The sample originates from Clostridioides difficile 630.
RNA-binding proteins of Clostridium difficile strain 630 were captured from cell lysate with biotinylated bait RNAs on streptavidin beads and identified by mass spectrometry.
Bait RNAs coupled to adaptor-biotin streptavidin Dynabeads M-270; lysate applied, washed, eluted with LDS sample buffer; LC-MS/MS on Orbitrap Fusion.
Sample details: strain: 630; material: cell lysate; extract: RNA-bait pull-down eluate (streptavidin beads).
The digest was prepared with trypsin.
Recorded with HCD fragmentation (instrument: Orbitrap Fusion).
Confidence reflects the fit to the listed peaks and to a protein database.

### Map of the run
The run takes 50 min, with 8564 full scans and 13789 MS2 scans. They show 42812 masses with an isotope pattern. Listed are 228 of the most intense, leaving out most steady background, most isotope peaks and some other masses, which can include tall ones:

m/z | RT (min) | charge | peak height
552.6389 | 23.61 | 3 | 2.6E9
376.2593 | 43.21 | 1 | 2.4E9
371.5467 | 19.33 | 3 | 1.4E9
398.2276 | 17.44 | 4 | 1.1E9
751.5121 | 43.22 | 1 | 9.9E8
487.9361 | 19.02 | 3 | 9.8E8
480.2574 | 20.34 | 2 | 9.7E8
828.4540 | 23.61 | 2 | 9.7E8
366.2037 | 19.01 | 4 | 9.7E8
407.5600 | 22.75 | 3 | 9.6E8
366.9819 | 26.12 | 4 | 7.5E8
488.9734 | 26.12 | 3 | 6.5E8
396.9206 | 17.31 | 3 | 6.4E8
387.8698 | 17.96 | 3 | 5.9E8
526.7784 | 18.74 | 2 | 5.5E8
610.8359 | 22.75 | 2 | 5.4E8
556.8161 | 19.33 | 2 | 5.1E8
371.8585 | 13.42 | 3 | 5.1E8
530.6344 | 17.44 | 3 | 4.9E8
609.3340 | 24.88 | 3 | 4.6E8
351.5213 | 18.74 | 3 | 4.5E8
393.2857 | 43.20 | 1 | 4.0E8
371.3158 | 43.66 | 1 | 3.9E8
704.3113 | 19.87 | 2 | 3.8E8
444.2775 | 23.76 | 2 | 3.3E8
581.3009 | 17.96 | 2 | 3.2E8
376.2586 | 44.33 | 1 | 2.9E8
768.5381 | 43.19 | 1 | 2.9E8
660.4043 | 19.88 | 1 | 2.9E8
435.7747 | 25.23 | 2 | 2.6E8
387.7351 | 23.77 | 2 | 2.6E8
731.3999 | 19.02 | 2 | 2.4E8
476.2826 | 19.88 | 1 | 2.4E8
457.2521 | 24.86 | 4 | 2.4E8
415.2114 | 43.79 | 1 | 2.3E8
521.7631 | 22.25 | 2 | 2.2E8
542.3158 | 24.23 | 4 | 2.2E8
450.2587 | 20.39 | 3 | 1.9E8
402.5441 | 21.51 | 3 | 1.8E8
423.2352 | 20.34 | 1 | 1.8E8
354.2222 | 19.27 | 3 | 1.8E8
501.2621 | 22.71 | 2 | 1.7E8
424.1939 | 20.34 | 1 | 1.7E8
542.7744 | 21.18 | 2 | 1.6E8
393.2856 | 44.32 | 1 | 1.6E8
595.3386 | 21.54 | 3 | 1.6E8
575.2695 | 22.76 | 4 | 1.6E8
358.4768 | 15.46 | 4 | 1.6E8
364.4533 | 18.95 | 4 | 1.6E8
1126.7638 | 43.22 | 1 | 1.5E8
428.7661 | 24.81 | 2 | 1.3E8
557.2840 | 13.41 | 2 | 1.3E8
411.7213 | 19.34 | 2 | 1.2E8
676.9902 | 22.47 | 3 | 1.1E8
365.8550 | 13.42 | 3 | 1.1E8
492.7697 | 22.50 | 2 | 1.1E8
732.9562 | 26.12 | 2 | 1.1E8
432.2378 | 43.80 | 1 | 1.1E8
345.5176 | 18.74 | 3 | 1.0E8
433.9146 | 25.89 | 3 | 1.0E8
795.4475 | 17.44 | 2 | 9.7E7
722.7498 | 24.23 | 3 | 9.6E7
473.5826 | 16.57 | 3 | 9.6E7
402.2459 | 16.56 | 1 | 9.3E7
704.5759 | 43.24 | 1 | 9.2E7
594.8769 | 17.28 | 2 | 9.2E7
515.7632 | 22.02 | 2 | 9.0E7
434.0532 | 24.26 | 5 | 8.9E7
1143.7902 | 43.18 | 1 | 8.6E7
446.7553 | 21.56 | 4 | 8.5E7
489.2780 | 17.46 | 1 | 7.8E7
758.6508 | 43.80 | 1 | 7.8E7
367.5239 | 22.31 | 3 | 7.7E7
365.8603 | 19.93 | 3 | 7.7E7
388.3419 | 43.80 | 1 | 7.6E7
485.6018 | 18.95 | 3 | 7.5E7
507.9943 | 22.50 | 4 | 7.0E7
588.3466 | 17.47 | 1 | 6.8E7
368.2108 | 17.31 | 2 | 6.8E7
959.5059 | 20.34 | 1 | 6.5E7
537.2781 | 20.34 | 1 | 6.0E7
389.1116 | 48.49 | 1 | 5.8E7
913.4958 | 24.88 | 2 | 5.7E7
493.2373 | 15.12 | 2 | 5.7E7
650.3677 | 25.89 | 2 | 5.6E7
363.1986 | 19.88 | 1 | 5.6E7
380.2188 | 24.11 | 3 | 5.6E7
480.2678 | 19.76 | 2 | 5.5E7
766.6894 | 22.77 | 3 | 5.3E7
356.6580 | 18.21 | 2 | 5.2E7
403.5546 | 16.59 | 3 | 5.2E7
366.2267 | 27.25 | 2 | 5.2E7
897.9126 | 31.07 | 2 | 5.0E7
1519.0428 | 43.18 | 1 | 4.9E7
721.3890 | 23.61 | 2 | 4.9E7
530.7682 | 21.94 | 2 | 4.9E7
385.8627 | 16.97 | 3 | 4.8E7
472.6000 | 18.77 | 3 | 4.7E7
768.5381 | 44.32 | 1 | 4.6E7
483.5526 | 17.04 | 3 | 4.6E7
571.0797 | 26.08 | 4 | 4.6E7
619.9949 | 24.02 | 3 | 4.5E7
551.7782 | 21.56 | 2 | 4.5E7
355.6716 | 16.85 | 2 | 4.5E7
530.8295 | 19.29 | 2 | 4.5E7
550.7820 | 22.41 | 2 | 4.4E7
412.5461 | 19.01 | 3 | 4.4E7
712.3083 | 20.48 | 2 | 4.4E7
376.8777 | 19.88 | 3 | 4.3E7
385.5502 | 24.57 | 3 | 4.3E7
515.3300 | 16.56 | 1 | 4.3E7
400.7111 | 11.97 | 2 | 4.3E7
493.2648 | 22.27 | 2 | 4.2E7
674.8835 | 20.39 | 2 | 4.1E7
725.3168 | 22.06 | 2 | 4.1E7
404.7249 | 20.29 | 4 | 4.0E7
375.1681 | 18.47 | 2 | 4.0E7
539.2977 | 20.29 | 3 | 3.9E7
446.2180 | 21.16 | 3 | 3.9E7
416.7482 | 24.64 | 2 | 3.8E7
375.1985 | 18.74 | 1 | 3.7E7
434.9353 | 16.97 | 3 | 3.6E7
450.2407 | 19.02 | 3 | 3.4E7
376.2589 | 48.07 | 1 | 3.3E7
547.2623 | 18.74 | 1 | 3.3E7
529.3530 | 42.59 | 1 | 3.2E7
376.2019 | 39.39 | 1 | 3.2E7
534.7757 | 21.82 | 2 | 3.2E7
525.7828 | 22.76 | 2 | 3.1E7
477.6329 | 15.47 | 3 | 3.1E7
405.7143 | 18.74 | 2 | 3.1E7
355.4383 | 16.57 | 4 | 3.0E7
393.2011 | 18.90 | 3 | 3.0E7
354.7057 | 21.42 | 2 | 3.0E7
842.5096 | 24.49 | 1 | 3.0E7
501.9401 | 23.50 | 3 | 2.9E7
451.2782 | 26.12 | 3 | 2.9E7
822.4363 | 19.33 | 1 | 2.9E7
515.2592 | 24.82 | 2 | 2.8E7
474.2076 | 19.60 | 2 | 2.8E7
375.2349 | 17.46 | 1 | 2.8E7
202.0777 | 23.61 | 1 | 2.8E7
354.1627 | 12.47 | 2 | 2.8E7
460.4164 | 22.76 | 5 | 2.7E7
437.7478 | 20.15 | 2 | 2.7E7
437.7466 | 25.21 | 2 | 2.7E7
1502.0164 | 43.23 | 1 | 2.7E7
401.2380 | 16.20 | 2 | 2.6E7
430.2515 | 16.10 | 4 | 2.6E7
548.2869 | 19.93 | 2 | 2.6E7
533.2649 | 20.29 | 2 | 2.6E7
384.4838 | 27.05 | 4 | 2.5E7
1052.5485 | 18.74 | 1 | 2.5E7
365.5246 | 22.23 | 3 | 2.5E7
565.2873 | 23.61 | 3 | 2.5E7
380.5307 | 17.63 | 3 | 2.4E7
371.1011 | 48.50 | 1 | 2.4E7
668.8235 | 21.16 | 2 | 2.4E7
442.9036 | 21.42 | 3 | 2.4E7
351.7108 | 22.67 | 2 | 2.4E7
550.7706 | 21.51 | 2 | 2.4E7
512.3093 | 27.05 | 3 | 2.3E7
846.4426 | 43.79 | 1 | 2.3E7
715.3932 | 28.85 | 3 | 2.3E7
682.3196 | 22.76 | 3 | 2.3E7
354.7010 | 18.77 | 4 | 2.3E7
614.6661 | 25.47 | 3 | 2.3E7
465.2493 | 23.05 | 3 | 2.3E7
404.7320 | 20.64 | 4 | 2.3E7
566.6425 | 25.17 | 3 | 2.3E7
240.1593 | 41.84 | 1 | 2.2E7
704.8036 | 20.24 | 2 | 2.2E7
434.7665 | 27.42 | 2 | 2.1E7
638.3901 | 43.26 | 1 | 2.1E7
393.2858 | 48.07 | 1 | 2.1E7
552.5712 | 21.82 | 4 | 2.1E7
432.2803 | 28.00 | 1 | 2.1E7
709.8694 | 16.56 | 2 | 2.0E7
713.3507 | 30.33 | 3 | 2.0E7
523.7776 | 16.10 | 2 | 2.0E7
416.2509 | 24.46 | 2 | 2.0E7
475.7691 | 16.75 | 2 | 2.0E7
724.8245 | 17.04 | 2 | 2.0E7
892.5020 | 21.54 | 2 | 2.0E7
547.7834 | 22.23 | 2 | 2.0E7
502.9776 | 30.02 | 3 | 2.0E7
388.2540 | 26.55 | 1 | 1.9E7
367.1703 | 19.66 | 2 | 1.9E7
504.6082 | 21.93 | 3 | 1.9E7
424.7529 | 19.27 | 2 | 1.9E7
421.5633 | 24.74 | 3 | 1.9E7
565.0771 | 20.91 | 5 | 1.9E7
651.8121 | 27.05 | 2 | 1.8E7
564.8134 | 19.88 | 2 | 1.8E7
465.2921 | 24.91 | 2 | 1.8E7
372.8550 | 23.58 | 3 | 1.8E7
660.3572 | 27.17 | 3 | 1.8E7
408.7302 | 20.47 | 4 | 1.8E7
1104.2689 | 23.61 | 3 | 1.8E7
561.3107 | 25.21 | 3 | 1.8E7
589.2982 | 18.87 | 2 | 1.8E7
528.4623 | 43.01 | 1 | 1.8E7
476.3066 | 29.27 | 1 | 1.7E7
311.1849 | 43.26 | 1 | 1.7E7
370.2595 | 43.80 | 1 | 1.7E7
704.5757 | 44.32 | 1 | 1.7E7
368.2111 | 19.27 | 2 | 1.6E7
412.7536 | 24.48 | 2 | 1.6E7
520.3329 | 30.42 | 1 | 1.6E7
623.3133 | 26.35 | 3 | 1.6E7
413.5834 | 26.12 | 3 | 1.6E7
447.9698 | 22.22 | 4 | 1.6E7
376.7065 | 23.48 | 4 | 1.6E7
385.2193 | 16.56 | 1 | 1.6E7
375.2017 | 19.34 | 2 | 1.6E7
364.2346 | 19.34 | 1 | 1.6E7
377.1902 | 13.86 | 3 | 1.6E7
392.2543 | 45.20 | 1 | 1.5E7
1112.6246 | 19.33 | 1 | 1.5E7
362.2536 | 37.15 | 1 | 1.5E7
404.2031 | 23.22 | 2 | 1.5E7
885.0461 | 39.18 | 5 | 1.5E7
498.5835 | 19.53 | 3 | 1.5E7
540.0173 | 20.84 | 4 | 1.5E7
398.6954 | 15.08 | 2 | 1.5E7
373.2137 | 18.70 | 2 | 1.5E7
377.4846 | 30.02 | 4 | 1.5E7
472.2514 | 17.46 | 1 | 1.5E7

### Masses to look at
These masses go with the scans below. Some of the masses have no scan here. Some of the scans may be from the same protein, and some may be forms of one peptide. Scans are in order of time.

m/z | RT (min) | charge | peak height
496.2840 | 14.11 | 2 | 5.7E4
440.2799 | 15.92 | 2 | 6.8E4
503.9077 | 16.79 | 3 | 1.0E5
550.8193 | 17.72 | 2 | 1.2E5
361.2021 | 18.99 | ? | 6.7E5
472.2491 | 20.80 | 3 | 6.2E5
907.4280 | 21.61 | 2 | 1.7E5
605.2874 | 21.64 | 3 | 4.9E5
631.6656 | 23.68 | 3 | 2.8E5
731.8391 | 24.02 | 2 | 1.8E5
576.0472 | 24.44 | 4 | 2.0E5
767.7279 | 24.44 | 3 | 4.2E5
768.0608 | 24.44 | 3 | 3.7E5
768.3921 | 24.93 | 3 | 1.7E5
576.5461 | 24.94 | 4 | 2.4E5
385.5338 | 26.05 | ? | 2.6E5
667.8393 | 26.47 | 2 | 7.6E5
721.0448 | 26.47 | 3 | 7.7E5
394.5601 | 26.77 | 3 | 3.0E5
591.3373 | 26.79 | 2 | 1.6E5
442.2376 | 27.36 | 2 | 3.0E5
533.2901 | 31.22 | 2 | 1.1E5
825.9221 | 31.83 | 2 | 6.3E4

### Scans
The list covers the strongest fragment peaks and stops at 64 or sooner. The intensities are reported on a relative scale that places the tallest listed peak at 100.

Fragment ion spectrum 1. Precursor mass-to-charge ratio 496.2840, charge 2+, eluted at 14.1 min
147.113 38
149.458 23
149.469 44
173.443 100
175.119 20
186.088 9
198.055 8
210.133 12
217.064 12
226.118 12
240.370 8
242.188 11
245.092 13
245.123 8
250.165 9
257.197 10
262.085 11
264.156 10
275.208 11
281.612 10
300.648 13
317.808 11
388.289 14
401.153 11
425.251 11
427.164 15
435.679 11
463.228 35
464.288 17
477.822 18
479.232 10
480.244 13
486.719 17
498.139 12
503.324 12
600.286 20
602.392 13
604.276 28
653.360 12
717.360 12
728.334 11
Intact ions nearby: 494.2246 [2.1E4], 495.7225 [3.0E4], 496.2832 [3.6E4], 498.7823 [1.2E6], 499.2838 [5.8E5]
Peak identities: 147.113 [y1 +K], 275.208 [y2 +K], 388.289 [y3 +L], 503.324 [y4 +D], 602.392 [y5 +V], 262.085 [b2 +M(+15.99)N], 604.276 [b5 +KVD], 717.360 [b6 +L], 257.197 [y2-H2O], 425.251 [b4-CH4SO], 653.360 [b6-CH4SO], 464.288 [p-CH4SO++]
Best candidate: M(+15.99)NKVDLKK
Confidence: 99%

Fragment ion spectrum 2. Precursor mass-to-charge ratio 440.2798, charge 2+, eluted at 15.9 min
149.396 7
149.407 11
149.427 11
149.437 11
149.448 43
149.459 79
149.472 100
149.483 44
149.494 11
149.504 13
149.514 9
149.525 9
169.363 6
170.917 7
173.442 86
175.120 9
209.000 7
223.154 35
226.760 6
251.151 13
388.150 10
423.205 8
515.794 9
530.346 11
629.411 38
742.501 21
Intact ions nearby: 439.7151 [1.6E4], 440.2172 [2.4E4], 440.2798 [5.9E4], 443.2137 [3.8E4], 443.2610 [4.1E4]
Peak identities: 175.120 [y1 +R], 530.346 [y4 +NKL], 629.411 [y5 +V], 742.501 [y6 +L], 251.151 [b2 +HL], 223.154 [a2]
Best candidate: HLVNKLR
Confidence: 80%
Alternatives: anything else (confidence 20%)

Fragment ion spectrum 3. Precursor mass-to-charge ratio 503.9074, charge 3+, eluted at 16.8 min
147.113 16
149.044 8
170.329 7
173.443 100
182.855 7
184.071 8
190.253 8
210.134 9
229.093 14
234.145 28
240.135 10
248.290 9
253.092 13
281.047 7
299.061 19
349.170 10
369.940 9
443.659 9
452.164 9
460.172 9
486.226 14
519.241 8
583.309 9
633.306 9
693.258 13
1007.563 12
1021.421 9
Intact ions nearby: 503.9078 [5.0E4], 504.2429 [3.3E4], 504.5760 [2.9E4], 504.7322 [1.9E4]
Peak identities: 147.113 [y1 +K], 234.145 [y2 +S], 349.170 [y3 +D], 486.226 [y4 +H], 229.093 [b2 +NN], 519.241 [y8-NH3++]
Best candidate: NNNIKYNYHDSK
Confidence: 90%

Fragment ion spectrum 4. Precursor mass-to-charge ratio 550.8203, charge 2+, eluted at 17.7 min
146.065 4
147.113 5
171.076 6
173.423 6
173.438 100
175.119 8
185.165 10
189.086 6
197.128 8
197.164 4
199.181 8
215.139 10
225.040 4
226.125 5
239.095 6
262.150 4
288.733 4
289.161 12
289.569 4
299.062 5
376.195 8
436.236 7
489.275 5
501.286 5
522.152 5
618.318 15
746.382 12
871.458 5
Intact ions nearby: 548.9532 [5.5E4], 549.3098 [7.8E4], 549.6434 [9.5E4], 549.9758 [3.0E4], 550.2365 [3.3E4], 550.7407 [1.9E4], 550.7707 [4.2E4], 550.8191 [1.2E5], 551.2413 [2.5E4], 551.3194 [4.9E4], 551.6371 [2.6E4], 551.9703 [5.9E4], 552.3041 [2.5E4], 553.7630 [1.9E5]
Peak identities: none made
Best candidate: unidentified

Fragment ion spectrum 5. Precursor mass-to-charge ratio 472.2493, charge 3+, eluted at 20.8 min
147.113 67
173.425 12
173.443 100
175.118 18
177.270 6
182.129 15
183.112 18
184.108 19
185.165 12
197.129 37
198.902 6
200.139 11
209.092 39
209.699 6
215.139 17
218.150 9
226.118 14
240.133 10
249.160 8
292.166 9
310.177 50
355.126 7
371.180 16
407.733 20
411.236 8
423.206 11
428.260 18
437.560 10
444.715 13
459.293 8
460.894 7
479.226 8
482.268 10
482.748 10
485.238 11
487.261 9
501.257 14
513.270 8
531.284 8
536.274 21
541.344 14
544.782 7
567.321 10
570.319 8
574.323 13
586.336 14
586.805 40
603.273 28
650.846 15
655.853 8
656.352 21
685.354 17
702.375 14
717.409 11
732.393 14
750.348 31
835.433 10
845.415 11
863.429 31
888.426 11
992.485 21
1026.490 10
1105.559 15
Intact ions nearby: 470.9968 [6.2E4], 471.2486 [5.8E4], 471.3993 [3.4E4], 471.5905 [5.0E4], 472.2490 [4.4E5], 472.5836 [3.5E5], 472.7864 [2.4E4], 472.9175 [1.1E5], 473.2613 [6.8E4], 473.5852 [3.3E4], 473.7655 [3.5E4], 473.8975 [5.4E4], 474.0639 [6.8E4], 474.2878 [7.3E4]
Peak identities: 147.113 [y1 +K], 310.177 [y2 +Y], 570.319 [y4 +FL], 685.354 [y5 +D], 536.274 [y8++ +TRE], 586.805 [y9++ +T], 650.846 [y10++ +K], 845.415 [b7], 423.206 [b7++], 992.485 [b8 +F], 1105.559 [b9 +L], 226.118 [b2-NH3], 292.166 [b5-H2O++], 544.782 [b9-NH3++]
Best candidate: NKTTREDFLYK
Confidence: 99%

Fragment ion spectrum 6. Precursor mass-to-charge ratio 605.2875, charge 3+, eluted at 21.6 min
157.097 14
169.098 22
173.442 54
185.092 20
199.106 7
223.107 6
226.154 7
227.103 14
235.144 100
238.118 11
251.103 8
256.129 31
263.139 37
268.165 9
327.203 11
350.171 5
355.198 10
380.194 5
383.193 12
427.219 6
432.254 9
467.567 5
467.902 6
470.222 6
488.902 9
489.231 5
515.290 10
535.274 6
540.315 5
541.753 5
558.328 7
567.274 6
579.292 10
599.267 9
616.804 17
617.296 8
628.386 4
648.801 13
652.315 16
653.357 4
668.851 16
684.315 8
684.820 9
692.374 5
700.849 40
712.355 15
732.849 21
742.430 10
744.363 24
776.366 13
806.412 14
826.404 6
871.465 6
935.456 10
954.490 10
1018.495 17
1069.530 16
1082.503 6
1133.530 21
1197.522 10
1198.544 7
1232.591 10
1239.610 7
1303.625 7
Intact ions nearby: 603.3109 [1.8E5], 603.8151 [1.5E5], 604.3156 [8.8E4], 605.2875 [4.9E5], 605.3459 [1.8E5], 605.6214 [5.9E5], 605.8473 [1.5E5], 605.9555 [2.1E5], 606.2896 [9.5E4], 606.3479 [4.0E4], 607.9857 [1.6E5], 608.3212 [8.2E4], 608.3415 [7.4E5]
Peak identities: 432.254 [y3 +REK], 579.292 [y4 +M(+15.99)], 692.374 [y5 +I], 806.412 [y6 +N], 935.456 [y7 +E], 1082.503 [y8 +M(+15.99)], 541.753 [y8++], 1197.522 [y9 +D], 599.267 [y9++], 648.801 [y10++ +V], 684.315 [y11++ +A], 732.849 [y12++ +P], 488.902 [y12+++], 776.366 [y13++ +S], 263.139 [b2 +VY], 350.171 [b3 +S], 515.290 [y4-CH4SO], 871.465 [y7-CH4SO], 1018.495 [y8-CH4SO], 1133.530 [y9-CH4SO], 1232.591 [y10-CH4SO], 616.804 [y10-CH4SO++], 1303.625 [y11-CH4SO], 652.315 [y11-CH4SO++], 700.849 [y12-CH4SO++], 744.363 [y13-CH4SO++], 235.144 [a2], 238.118 [internal SPA-H2O], 256.129 [internal SPA], 268.165 [internal PAV], 355.198 [internal SPAV], 383.193 [internal PAVD], 684.820 [y11++ 13C]
Best candidate: VYSPAVDM(+15.99)ENIM(+15.99)REK
Confidence: 99%

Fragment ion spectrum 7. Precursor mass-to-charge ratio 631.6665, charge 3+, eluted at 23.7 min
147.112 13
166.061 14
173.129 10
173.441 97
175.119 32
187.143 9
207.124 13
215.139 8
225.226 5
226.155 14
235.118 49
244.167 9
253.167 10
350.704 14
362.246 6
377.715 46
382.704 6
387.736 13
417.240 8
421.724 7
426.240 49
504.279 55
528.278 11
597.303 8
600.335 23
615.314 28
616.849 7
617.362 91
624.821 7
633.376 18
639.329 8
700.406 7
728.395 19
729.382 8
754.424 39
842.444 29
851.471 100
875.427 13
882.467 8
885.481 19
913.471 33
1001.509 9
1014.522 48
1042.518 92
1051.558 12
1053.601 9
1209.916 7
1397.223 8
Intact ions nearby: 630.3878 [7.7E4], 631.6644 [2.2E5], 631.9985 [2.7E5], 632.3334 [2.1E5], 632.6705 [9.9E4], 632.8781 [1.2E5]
Peak identities: 175.119 [y1 +R], 417.240 [y3 +IE], 504.279 [y4 +S], 617.362 [y5 +I], 754.424 [y6 +H], 377.715 [y6++], 851.471 [y7 +P], 426.240 [y7++], 1051.558 [y9 +AE], 528.278 [b4], 615.314 [b5 +S], 728.395 [b6 +I], 842.444 [b7 +N], 421.724 [b7++], 913.471 [b8 +A], 1042.518 [b9 +E], 600.335 [y5-NH3], 253.167 [b2-NH3], 597.303 [b5-H2O], 885.481 [a8], 1014.522 [a9], 207.124 [internal PH-CO], 235.118 [internal PH]
Best candidate: LREESINAEPHISIER
Confidence: 99%

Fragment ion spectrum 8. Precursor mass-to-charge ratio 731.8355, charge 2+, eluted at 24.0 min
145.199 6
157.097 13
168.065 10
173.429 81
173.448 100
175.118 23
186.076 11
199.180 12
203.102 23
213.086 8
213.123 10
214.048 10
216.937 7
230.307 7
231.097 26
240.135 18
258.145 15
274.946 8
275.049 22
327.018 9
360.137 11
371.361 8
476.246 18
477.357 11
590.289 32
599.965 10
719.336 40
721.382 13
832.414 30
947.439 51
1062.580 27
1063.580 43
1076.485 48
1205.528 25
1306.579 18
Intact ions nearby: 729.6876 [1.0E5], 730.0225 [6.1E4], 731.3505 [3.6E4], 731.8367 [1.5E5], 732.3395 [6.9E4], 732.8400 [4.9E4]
Peak identities: 175.118 [y1 +R], 476.246 [y4 +ATE], 590.289 [y5 +N], 719.336 [y6 +E], 832.414 [y7 +L], 947.439 [y8 +D], 1076.485 [y9 +E], 1205.528 [y10 +E], 1306.579 [y11 +T], 157.097 [b2 +GV], 258.145 [b3 +T], 240.135 [b3-H2O], 203.102 [internal TE-CO], 213.086 [internal TE-H2O], 231.097 [internal TE], 360.137 [internal TEE]
Best candidate: GVTEEDLENATER
Confidence: 99%

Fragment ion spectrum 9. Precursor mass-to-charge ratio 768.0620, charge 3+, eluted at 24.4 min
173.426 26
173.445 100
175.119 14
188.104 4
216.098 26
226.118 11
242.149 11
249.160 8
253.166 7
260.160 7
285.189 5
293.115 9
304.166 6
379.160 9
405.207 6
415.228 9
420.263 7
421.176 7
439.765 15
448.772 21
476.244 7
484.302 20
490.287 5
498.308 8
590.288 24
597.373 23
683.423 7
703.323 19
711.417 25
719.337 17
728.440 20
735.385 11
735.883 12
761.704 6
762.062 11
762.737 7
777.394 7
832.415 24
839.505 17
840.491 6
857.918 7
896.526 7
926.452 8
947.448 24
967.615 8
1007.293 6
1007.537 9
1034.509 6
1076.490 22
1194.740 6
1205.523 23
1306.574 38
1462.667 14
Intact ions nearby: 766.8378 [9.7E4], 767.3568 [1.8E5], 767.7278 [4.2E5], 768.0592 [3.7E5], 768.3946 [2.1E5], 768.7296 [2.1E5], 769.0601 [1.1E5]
Peak identities: 175.119 [y1 +R], 304.166 [y2 +E], 405.207 [y3 +T], 476.244 [y4 +A], 590.288 [y5 +N], 719.337 [y6 +E], 832.415 [y7 +L], 947.448 [y8 +D], 1076.490 [y9 +E], 1205.523 [y10 +E], 1306.574 [y11 +T], 703.323 [y12++ +V], 1462.667 [y13 +G], 597.373 [b5], 711.417 [b6 +N], 839.505 [b7 +K], 420.263 [b7++], 896.526 [b8 +G], 448.772 [b8++], 498.308 [b9++ +V], 735.385 [b13++], 253.166 [b2-NH3], 439.765 [b8-H2O++], 683.423 [a6], 762.062 [p-NH3+++], 735.883 [b13++ 13C]
Best candidate: LRDVINKGVTEEDLENATER picked at isotope +1
Confidence: 99%

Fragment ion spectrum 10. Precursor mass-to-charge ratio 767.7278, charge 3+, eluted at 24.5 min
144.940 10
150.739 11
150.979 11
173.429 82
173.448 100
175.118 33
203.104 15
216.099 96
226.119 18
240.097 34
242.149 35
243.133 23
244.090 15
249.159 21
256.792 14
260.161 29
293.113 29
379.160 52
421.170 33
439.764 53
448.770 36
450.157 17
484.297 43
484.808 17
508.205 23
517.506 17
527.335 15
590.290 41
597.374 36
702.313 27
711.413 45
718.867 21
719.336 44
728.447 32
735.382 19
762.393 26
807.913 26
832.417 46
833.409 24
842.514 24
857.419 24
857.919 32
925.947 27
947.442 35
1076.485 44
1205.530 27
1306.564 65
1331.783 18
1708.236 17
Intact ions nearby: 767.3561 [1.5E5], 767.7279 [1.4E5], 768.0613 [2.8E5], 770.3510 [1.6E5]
Compared with scan 8, this peptide measures about 838.51 Da heavier. Shared peaks include scan 8's y1, y5, y6, y7, y8, y9, y10 and y11.
Peak identities: 175.118 [y1 +R], 590.290 [y5], 719.336 [y6 +E], 832.417 [y7 +L], 947.442 [y8 +D], 1076.485 [y9 +E], 1205.530 [y10 +E], 1306.564 [y11 +T], 484.297 [b4], 597.374 [b5 +I], 711.413 [b6 +N], 448.770 [b8++ +KG], 735.382 [b13++], 702.313 [y6-NH3], 439.764 [b8-H2O++]
Best candidate: LRDVINKGVTEEDLENATER
Confidence: 99%

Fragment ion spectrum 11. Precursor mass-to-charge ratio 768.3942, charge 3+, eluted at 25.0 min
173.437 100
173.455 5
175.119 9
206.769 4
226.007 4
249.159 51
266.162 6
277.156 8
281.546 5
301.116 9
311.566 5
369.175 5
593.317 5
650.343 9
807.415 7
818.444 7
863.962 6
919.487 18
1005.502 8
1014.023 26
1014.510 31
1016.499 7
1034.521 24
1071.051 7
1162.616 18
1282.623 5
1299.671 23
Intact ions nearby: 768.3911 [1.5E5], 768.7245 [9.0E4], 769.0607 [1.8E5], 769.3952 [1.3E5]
Peak identities: 175.119 [y1 +R], 818.444 [y7], 919.487 [y8 +T], 1034.521 [y9 +D], 1162.616 [y10 +K], 1299.671 [y11 +H], 650.343 [y11++], 807.415 [y14++ +NSI], 863.962 [y15++ +I], 1014.023 [y18++ +GNE], 277.156 [b2 +YL], 1016.499 [y9-H2O], 1282.623 [y11-NH3], 1005.502 [y18-NH3++], 249.159 [a2], 266.162 [internal HK], 301.116 [internal GNE]
Best candidate: YLGNEINSIHKDTSNSELIR
Confidence: 90%

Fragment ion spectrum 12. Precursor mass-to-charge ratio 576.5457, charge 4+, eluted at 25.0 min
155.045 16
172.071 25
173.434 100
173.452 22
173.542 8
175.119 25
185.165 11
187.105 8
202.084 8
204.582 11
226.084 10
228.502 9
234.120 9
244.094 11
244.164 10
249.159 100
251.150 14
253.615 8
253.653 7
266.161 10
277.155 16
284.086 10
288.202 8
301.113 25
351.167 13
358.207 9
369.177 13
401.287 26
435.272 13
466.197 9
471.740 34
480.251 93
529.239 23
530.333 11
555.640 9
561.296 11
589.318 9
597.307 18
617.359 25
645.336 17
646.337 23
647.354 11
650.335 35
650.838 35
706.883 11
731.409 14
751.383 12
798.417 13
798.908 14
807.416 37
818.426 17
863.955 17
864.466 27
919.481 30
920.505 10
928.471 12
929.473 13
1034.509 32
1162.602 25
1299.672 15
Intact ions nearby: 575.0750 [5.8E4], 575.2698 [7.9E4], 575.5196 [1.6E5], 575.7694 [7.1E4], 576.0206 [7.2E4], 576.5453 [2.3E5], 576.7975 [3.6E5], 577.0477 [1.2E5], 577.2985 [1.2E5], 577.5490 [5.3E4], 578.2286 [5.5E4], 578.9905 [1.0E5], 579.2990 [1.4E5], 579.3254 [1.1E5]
Same neutral mass as scan 11, in a different charge state and at about the same time. Recurring here: scan 11's y7, y8, y9, y10, y11, y11++, y14++ and y15++.
Peak identities: 175.119 [y1 +R], 288.202 [y2 +I], 401.287 [y3 +L], 530.333 [y4 +E], 617.359 [y5 +S], 731.409 [y6 +N], 818.426 [y7 +S], 919.481 [y8 +T], 1034.509 [y9 +D], 1162.602 [y10 +K], 1299.672 [y11 +H], 650.335 [y11++], 706.883 [y12++ +I], 807.416 [y14++ +NS], 863.955 [y15++ +I], 928.471 [y16++ +E], 277.155 [b2 +YL], 798.417 [y14-H2O++], 798.908 [y14-NH3++], 249.159 [a2], 301.113 [internal GNE], 650.838 [y11++ 13C]
Best candidate: YLGNEINSIHKDTSNSELIR
Confidence: 99%

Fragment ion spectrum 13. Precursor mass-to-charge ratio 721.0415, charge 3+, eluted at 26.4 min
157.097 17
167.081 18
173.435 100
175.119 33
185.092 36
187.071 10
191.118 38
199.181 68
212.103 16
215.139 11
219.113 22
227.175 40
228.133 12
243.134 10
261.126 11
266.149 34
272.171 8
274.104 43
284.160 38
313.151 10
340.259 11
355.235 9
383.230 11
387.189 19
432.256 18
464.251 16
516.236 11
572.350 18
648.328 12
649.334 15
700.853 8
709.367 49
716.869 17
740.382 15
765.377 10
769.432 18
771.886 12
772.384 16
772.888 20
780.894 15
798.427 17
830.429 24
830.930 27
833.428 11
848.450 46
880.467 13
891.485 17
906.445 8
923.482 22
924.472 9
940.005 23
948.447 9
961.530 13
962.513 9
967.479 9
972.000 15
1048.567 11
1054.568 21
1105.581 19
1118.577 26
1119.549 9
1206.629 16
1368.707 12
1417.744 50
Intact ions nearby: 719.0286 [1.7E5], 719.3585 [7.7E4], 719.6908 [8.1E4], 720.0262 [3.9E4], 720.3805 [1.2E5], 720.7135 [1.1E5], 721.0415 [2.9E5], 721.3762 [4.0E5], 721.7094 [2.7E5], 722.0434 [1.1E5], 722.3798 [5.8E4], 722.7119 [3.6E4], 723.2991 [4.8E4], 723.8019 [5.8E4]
Peak identities: 175.119 [y1 +R], 572.350 [y5], 833.428 [y7 +NM(+15.99)], 948.447 [y8 +D], 1118.577 [y10 +GL], 716.869 [y13++ +GEK], 780.894 [y14++ +Q], 830.429 [y15++ +V], 923.482 [y17++ +SV], 972.000 [y18++ +P], 219.113 [b2 +FA], 769.432 [y7-CH4SO], 1054.568 [y10-CH4SO], 771.886 [y14-H2O++], 772.384 [y14-NH3++], 798.427 [y15-CH4SO++], 891.485 [y17-CH4SO++], 940.005 [y18-CH4SO++], 191.118 [a2], 266.149 [internal PSV-H2O], 284.160 [internal PSV], 383.230 [internal PSVV], 772.888 [y14-NH3++ 13C], 830.930 [y15++ 13C]
Best candidate: FAPSVVQGEKGLDNM(+15.99)ANLVR
Confidence: 99%

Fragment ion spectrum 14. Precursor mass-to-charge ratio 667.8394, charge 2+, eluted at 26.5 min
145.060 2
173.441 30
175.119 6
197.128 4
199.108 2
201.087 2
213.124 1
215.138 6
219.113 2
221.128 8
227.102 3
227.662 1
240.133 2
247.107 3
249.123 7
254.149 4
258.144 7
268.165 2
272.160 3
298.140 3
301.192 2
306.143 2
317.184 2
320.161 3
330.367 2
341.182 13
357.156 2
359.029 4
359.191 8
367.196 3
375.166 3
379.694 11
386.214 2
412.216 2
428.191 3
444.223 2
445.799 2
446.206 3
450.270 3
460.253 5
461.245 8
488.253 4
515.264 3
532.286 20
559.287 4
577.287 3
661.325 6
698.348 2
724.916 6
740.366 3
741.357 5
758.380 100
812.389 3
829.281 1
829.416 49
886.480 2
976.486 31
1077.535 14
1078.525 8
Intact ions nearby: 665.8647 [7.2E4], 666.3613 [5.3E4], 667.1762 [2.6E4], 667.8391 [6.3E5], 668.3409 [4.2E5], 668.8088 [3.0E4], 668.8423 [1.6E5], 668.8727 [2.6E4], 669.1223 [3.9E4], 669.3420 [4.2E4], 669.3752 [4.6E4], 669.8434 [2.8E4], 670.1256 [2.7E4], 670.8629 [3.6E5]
Peak identities: 175.119 [y1 +R], 461.245 [y4 +GTQ], 532.286 [y5 +A], 661.325 [y6 +E], 758.380 [y7 +P], 379.694 [y7++], 829.416 [y8 +A], 976.486 [y9 +F], 1077.535 [y10 +T], 145.060 [b2 +SG], 258.144 [b3 +L], 359.191 [b4 +T], 386.214 [y3-H2O], 444.223 [y4-NH3], 515.264 [y5-NH3], 740.366 [y7-H2O], 741.357 [y7-NH3], 812.389 [y8-NH3], 240.133 [b3-H2O], 341.182 [b4-H2O], 488.253 [b5-H2O], 559.287 [b6-H2O], 197.128 [internal LT-H2O], 199.108 [internal PE-CO], 201.087 [internal EA], 215.138 [internal LT], 219.113 [internal FA], 221.128 [internal TF-CO], 227.102 [internal PE], 249.123 [internal TF], 254.149 [internal GLT-H2O], 272.160 [internal GLT], 298.140 [internal APE], 320.161 [internal TFA]
Best candidate: SGLTFAPEAGTQR
Confidence: 99%

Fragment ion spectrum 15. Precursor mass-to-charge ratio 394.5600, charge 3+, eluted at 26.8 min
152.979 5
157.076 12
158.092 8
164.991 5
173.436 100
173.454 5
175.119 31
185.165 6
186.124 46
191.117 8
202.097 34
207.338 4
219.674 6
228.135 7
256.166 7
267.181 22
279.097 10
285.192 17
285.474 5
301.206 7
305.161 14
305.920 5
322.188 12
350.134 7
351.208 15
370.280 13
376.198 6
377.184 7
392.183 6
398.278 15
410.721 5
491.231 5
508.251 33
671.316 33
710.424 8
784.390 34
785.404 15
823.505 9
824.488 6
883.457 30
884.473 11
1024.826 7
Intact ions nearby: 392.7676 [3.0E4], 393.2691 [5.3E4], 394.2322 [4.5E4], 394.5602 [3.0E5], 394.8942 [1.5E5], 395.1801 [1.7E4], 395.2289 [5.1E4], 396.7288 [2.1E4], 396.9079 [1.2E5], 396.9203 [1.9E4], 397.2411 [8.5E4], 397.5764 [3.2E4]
Peak identities: 175.119 [y1 +R], 322.188 [y2 +F], 508.251 [y4 +DA], 671.316 [y5 +Y], 784.390 [y6 +I], 883.457 [y7 +V], 398.278 [b4], 158.092 [y1-NH3], 305.161 [y2-NH3], 376.198 [y3-NH3], 491.231 [y4-NH3], 370.280 [a4], 285.192 [internal GKV], 350.134 [internal YDA], 392.183 [internal IYD]
Best candidate: IGKVIYDAFR
Confidence: 99%

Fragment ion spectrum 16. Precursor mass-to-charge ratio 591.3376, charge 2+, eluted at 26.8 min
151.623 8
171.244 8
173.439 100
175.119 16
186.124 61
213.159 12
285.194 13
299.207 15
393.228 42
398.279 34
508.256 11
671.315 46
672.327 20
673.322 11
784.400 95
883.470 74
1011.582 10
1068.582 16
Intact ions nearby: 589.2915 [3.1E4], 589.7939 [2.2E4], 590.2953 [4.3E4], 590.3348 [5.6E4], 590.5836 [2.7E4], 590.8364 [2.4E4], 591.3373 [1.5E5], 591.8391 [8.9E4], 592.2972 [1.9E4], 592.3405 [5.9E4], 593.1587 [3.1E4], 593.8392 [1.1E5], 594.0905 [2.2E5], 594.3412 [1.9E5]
Same neutral mass as scan 15, at another charge and at about the same time. The peaks in common include scan 15's b4, y1, y4, y5, y6 and y7.
Peak identities: 175.119 [y1 +R], 393.228 [y3 +AF], 508.256 [y4 +D], 671.315 [y5 +Y], 784.400 [y6 +I], 883.470 [y7 +V], 1011.582 [y8 +K], 1068.582 [y9 +G], 299.207 [b3 +IGK], 398.279 [b4 +V], 186.124 [internal GK], 213.159 [internal VI], 285.194 [internal GKV]
Best candidate: IGKVIYDAFR
Confidence: 99%

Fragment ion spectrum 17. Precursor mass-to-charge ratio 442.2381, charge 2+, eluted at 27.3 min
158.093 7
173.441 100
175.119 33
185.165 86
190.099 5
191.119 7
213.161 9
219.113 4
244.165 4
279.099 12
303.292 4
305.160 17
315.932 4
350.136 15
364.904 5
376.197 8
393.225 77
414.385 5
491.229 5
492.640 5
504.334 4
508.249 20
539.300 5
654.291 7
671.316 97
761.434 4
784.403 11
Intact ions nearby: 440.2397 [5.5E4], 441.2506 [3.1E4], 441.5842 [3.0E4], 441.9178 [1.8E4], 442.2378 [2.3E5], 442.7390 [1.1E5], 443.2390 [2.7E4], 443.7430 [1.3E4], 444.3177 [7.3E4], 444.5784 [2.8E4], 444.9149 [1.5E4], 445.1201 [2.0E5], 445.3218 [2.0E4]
Against scan 15, this peptide measures about 298.20 Da lighter. Recurring here: that scan's y1, y4, y5 and y6.
Peak identities: 175.119 [y1 +R], 393.225 [y3 +AF], 508.249 [y4 +D], 671.316 [y5 +Y], 784.403 [y6 +I], 213.161 [b2 +VI], 158.093 [y1-NH3], 305.160 [y2-NH3], 376.197 [y3-NH3], 491.229 [y4-NH3], 654.291 [y5-NH3], 185.165 [a2], 191.119 [internal AF-CO], 219.113 [internal AF], 279.099 [internal YD], 350.136 [internal YDA]
Best candidate: VIYDAFR
Confidence: 99%

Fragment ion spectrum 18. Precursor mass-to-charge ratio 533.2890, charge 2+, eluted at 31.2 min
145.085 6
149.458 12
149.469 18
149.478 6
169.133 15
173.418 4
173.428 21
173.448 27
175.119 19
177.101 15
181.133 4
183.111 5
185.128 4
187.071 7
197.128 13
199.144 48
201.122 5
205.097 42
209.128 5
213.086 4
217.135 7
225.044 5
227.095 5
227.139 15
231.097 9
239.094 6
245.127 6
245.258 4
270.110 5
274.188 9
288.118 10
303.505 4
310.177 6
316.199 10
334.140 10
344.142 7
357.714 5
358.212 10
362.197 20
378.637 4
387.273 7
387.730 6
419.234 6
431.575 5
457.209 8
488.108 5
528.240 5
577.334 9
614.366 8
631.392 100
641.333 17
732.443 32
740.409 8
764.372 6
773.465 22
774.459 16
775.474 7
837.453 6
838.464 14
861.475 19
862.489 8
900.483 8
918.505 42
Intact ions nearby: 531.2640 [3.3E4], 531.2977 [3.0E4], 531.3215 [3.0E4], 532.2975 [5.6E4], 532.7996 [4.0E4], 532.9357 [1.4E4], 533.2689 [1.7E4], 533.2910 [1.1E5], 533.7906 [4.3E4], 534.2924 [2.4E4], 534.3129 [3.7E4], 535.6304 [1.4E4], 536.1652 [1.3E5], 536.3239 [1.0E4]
Peak identities: 175.119 [y1 +R], 274.188 [y2 +V], 387.273 [y3 +L], 631.392 [y5 +PF], 316.199 [y5++], 732.443 [y6 +T], 861.475 [y7 +E], 918.505 [y8 +G], 205.097 [b2 +FG], 334.140 [b3 +E], 614.366 [y5-NH3], 358.212 [y6-NH3++], 177.101 [a2], 187.071 [internal GE], 213.086 [internal ET-H2O], 217.135 [internal PF-CO], 231.097 [internal ET], 245.127 [internal PF], 270.110 [internal GET-H2O], 288.118 [internal GET]
Best candidate: FGETPFLVR
Confidence: 99%

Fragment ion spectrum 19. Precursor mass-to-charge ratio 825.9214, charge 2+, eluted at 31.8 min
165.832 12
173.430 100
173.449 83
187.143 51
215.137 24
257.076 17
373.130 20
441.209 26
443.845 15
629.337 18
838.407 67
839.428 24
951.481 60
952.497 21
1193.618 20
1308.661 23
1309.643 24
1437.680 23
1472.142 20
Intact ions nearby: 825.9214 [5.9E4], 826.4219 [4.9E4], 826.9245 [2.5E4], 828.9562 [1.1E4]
Peak identities: 838.407 [y7], 951.481 [y8 +I], 1193.618 [y10 +EI], 1308.661 [y11 +D], 215.137 [b2 +TL], 187.143 [a2]
Best candidate: TLQDEIIGRTEQTF
Confidence: 90%

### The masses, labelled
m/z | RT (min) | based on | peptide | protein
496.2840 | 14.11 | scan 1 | M(+15.99)NKVDLKK | Radical SAM-superfamily protein (Q18B18)
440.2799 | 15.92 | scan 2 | HLVNKLR (uncertain) | Radical SAM-superfamily protein (Q18B18), if the peptide is right
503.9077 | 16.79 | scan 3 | NNNIKYNYHDSK | Radical SAM-superfamily protein (Q18B18)
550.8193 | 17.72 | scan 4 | unlabelled | -
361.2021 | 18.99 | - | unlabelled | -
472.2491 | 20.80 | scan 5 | NKTTREDFLYK | Radical SAM-superfamily protein (Q18B18)
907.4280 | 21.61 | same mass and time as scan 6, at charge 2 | VYSPAVDM(+15.99)ENIM(+15.99)REK | Radical SAM-superfamily protein (Q18B18)
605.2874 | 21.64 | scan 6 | VYSPAVDM(+15.99)ENIM(+15.99)REK | Radical SAM-superfamily protein (Q18B18)
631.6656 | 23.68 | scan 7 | LREESINAEPHISIER | pflD
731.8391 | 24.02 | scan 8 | GVTEEDLENATER | Radical SAM-superfamily protein (Q18B18)
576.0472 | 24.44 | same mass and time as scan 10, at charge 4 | LRDVINKGVTEEDLENATER | Radical SAM-superfamily protein (Q18B18)
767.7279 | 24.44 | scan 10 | LRDVINKGVTEEDLENATER | Radical SAM-superfamily protein (Q18B18)
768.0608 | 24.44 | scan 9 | LRDVINKGVTEEDLENATER picked at isotope +1 | Radical SAM-superfamily protein (Q18B18)
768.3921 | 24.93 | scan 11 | YLGNEINSIHKDTSNSELIR | Radical SAM-superfamily protein (Q18B18)
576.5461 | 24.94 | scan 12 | YLGNEINSIHKDTSNSELIR | Radical SAM-superfamily protein (Q18B18)
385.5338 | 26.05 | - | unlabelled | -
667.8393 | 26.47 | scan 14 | SGLTFAPEAGTQR | Radical SAM-superfamily protein (Q18B18)
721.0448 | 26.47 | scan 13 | FAPSVVQGEKGLDNM(+15.99)ANLVR | pflD
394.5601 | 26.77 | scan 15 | IGKVIYDAFR | Radical SAM-superfamily protein (Q18B18)
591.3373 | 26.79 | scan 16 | IGKVIYDAFR | Radical SAM-superfamily protein (Q18B18)
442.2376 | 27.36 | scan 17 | VIYDAFR | Radical SAM-superfamily protein (Q18B18)
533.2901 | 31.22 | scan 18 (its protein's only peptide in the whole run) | FGETPFLVR | cfa (rests on one peptide)
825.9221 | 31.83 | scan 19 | TLQDEIIGRTEQTF | pflD

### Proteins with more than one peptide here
- Scans 1, 3, 5, 6, 8, 9, 10, 11, 12, 14, 15, 16 and 17: 10 peptides of Radical SAM-superfamily protein (CD630_11580, Q18B18). These scans cover residues 1-8, 19-38, 74-88, 185-195, 364-396, 488-499 and 514-523 of its 614 residues. Scan 2 may belong here too.
- Scans 7, 13 and 19: 3 peptides of Trans-4-hydroxy-L-proline dehydratase (pflD, A0A031WDE4). These scans cover residues 12-27, 707-726 and 776-789 of its 789 residues.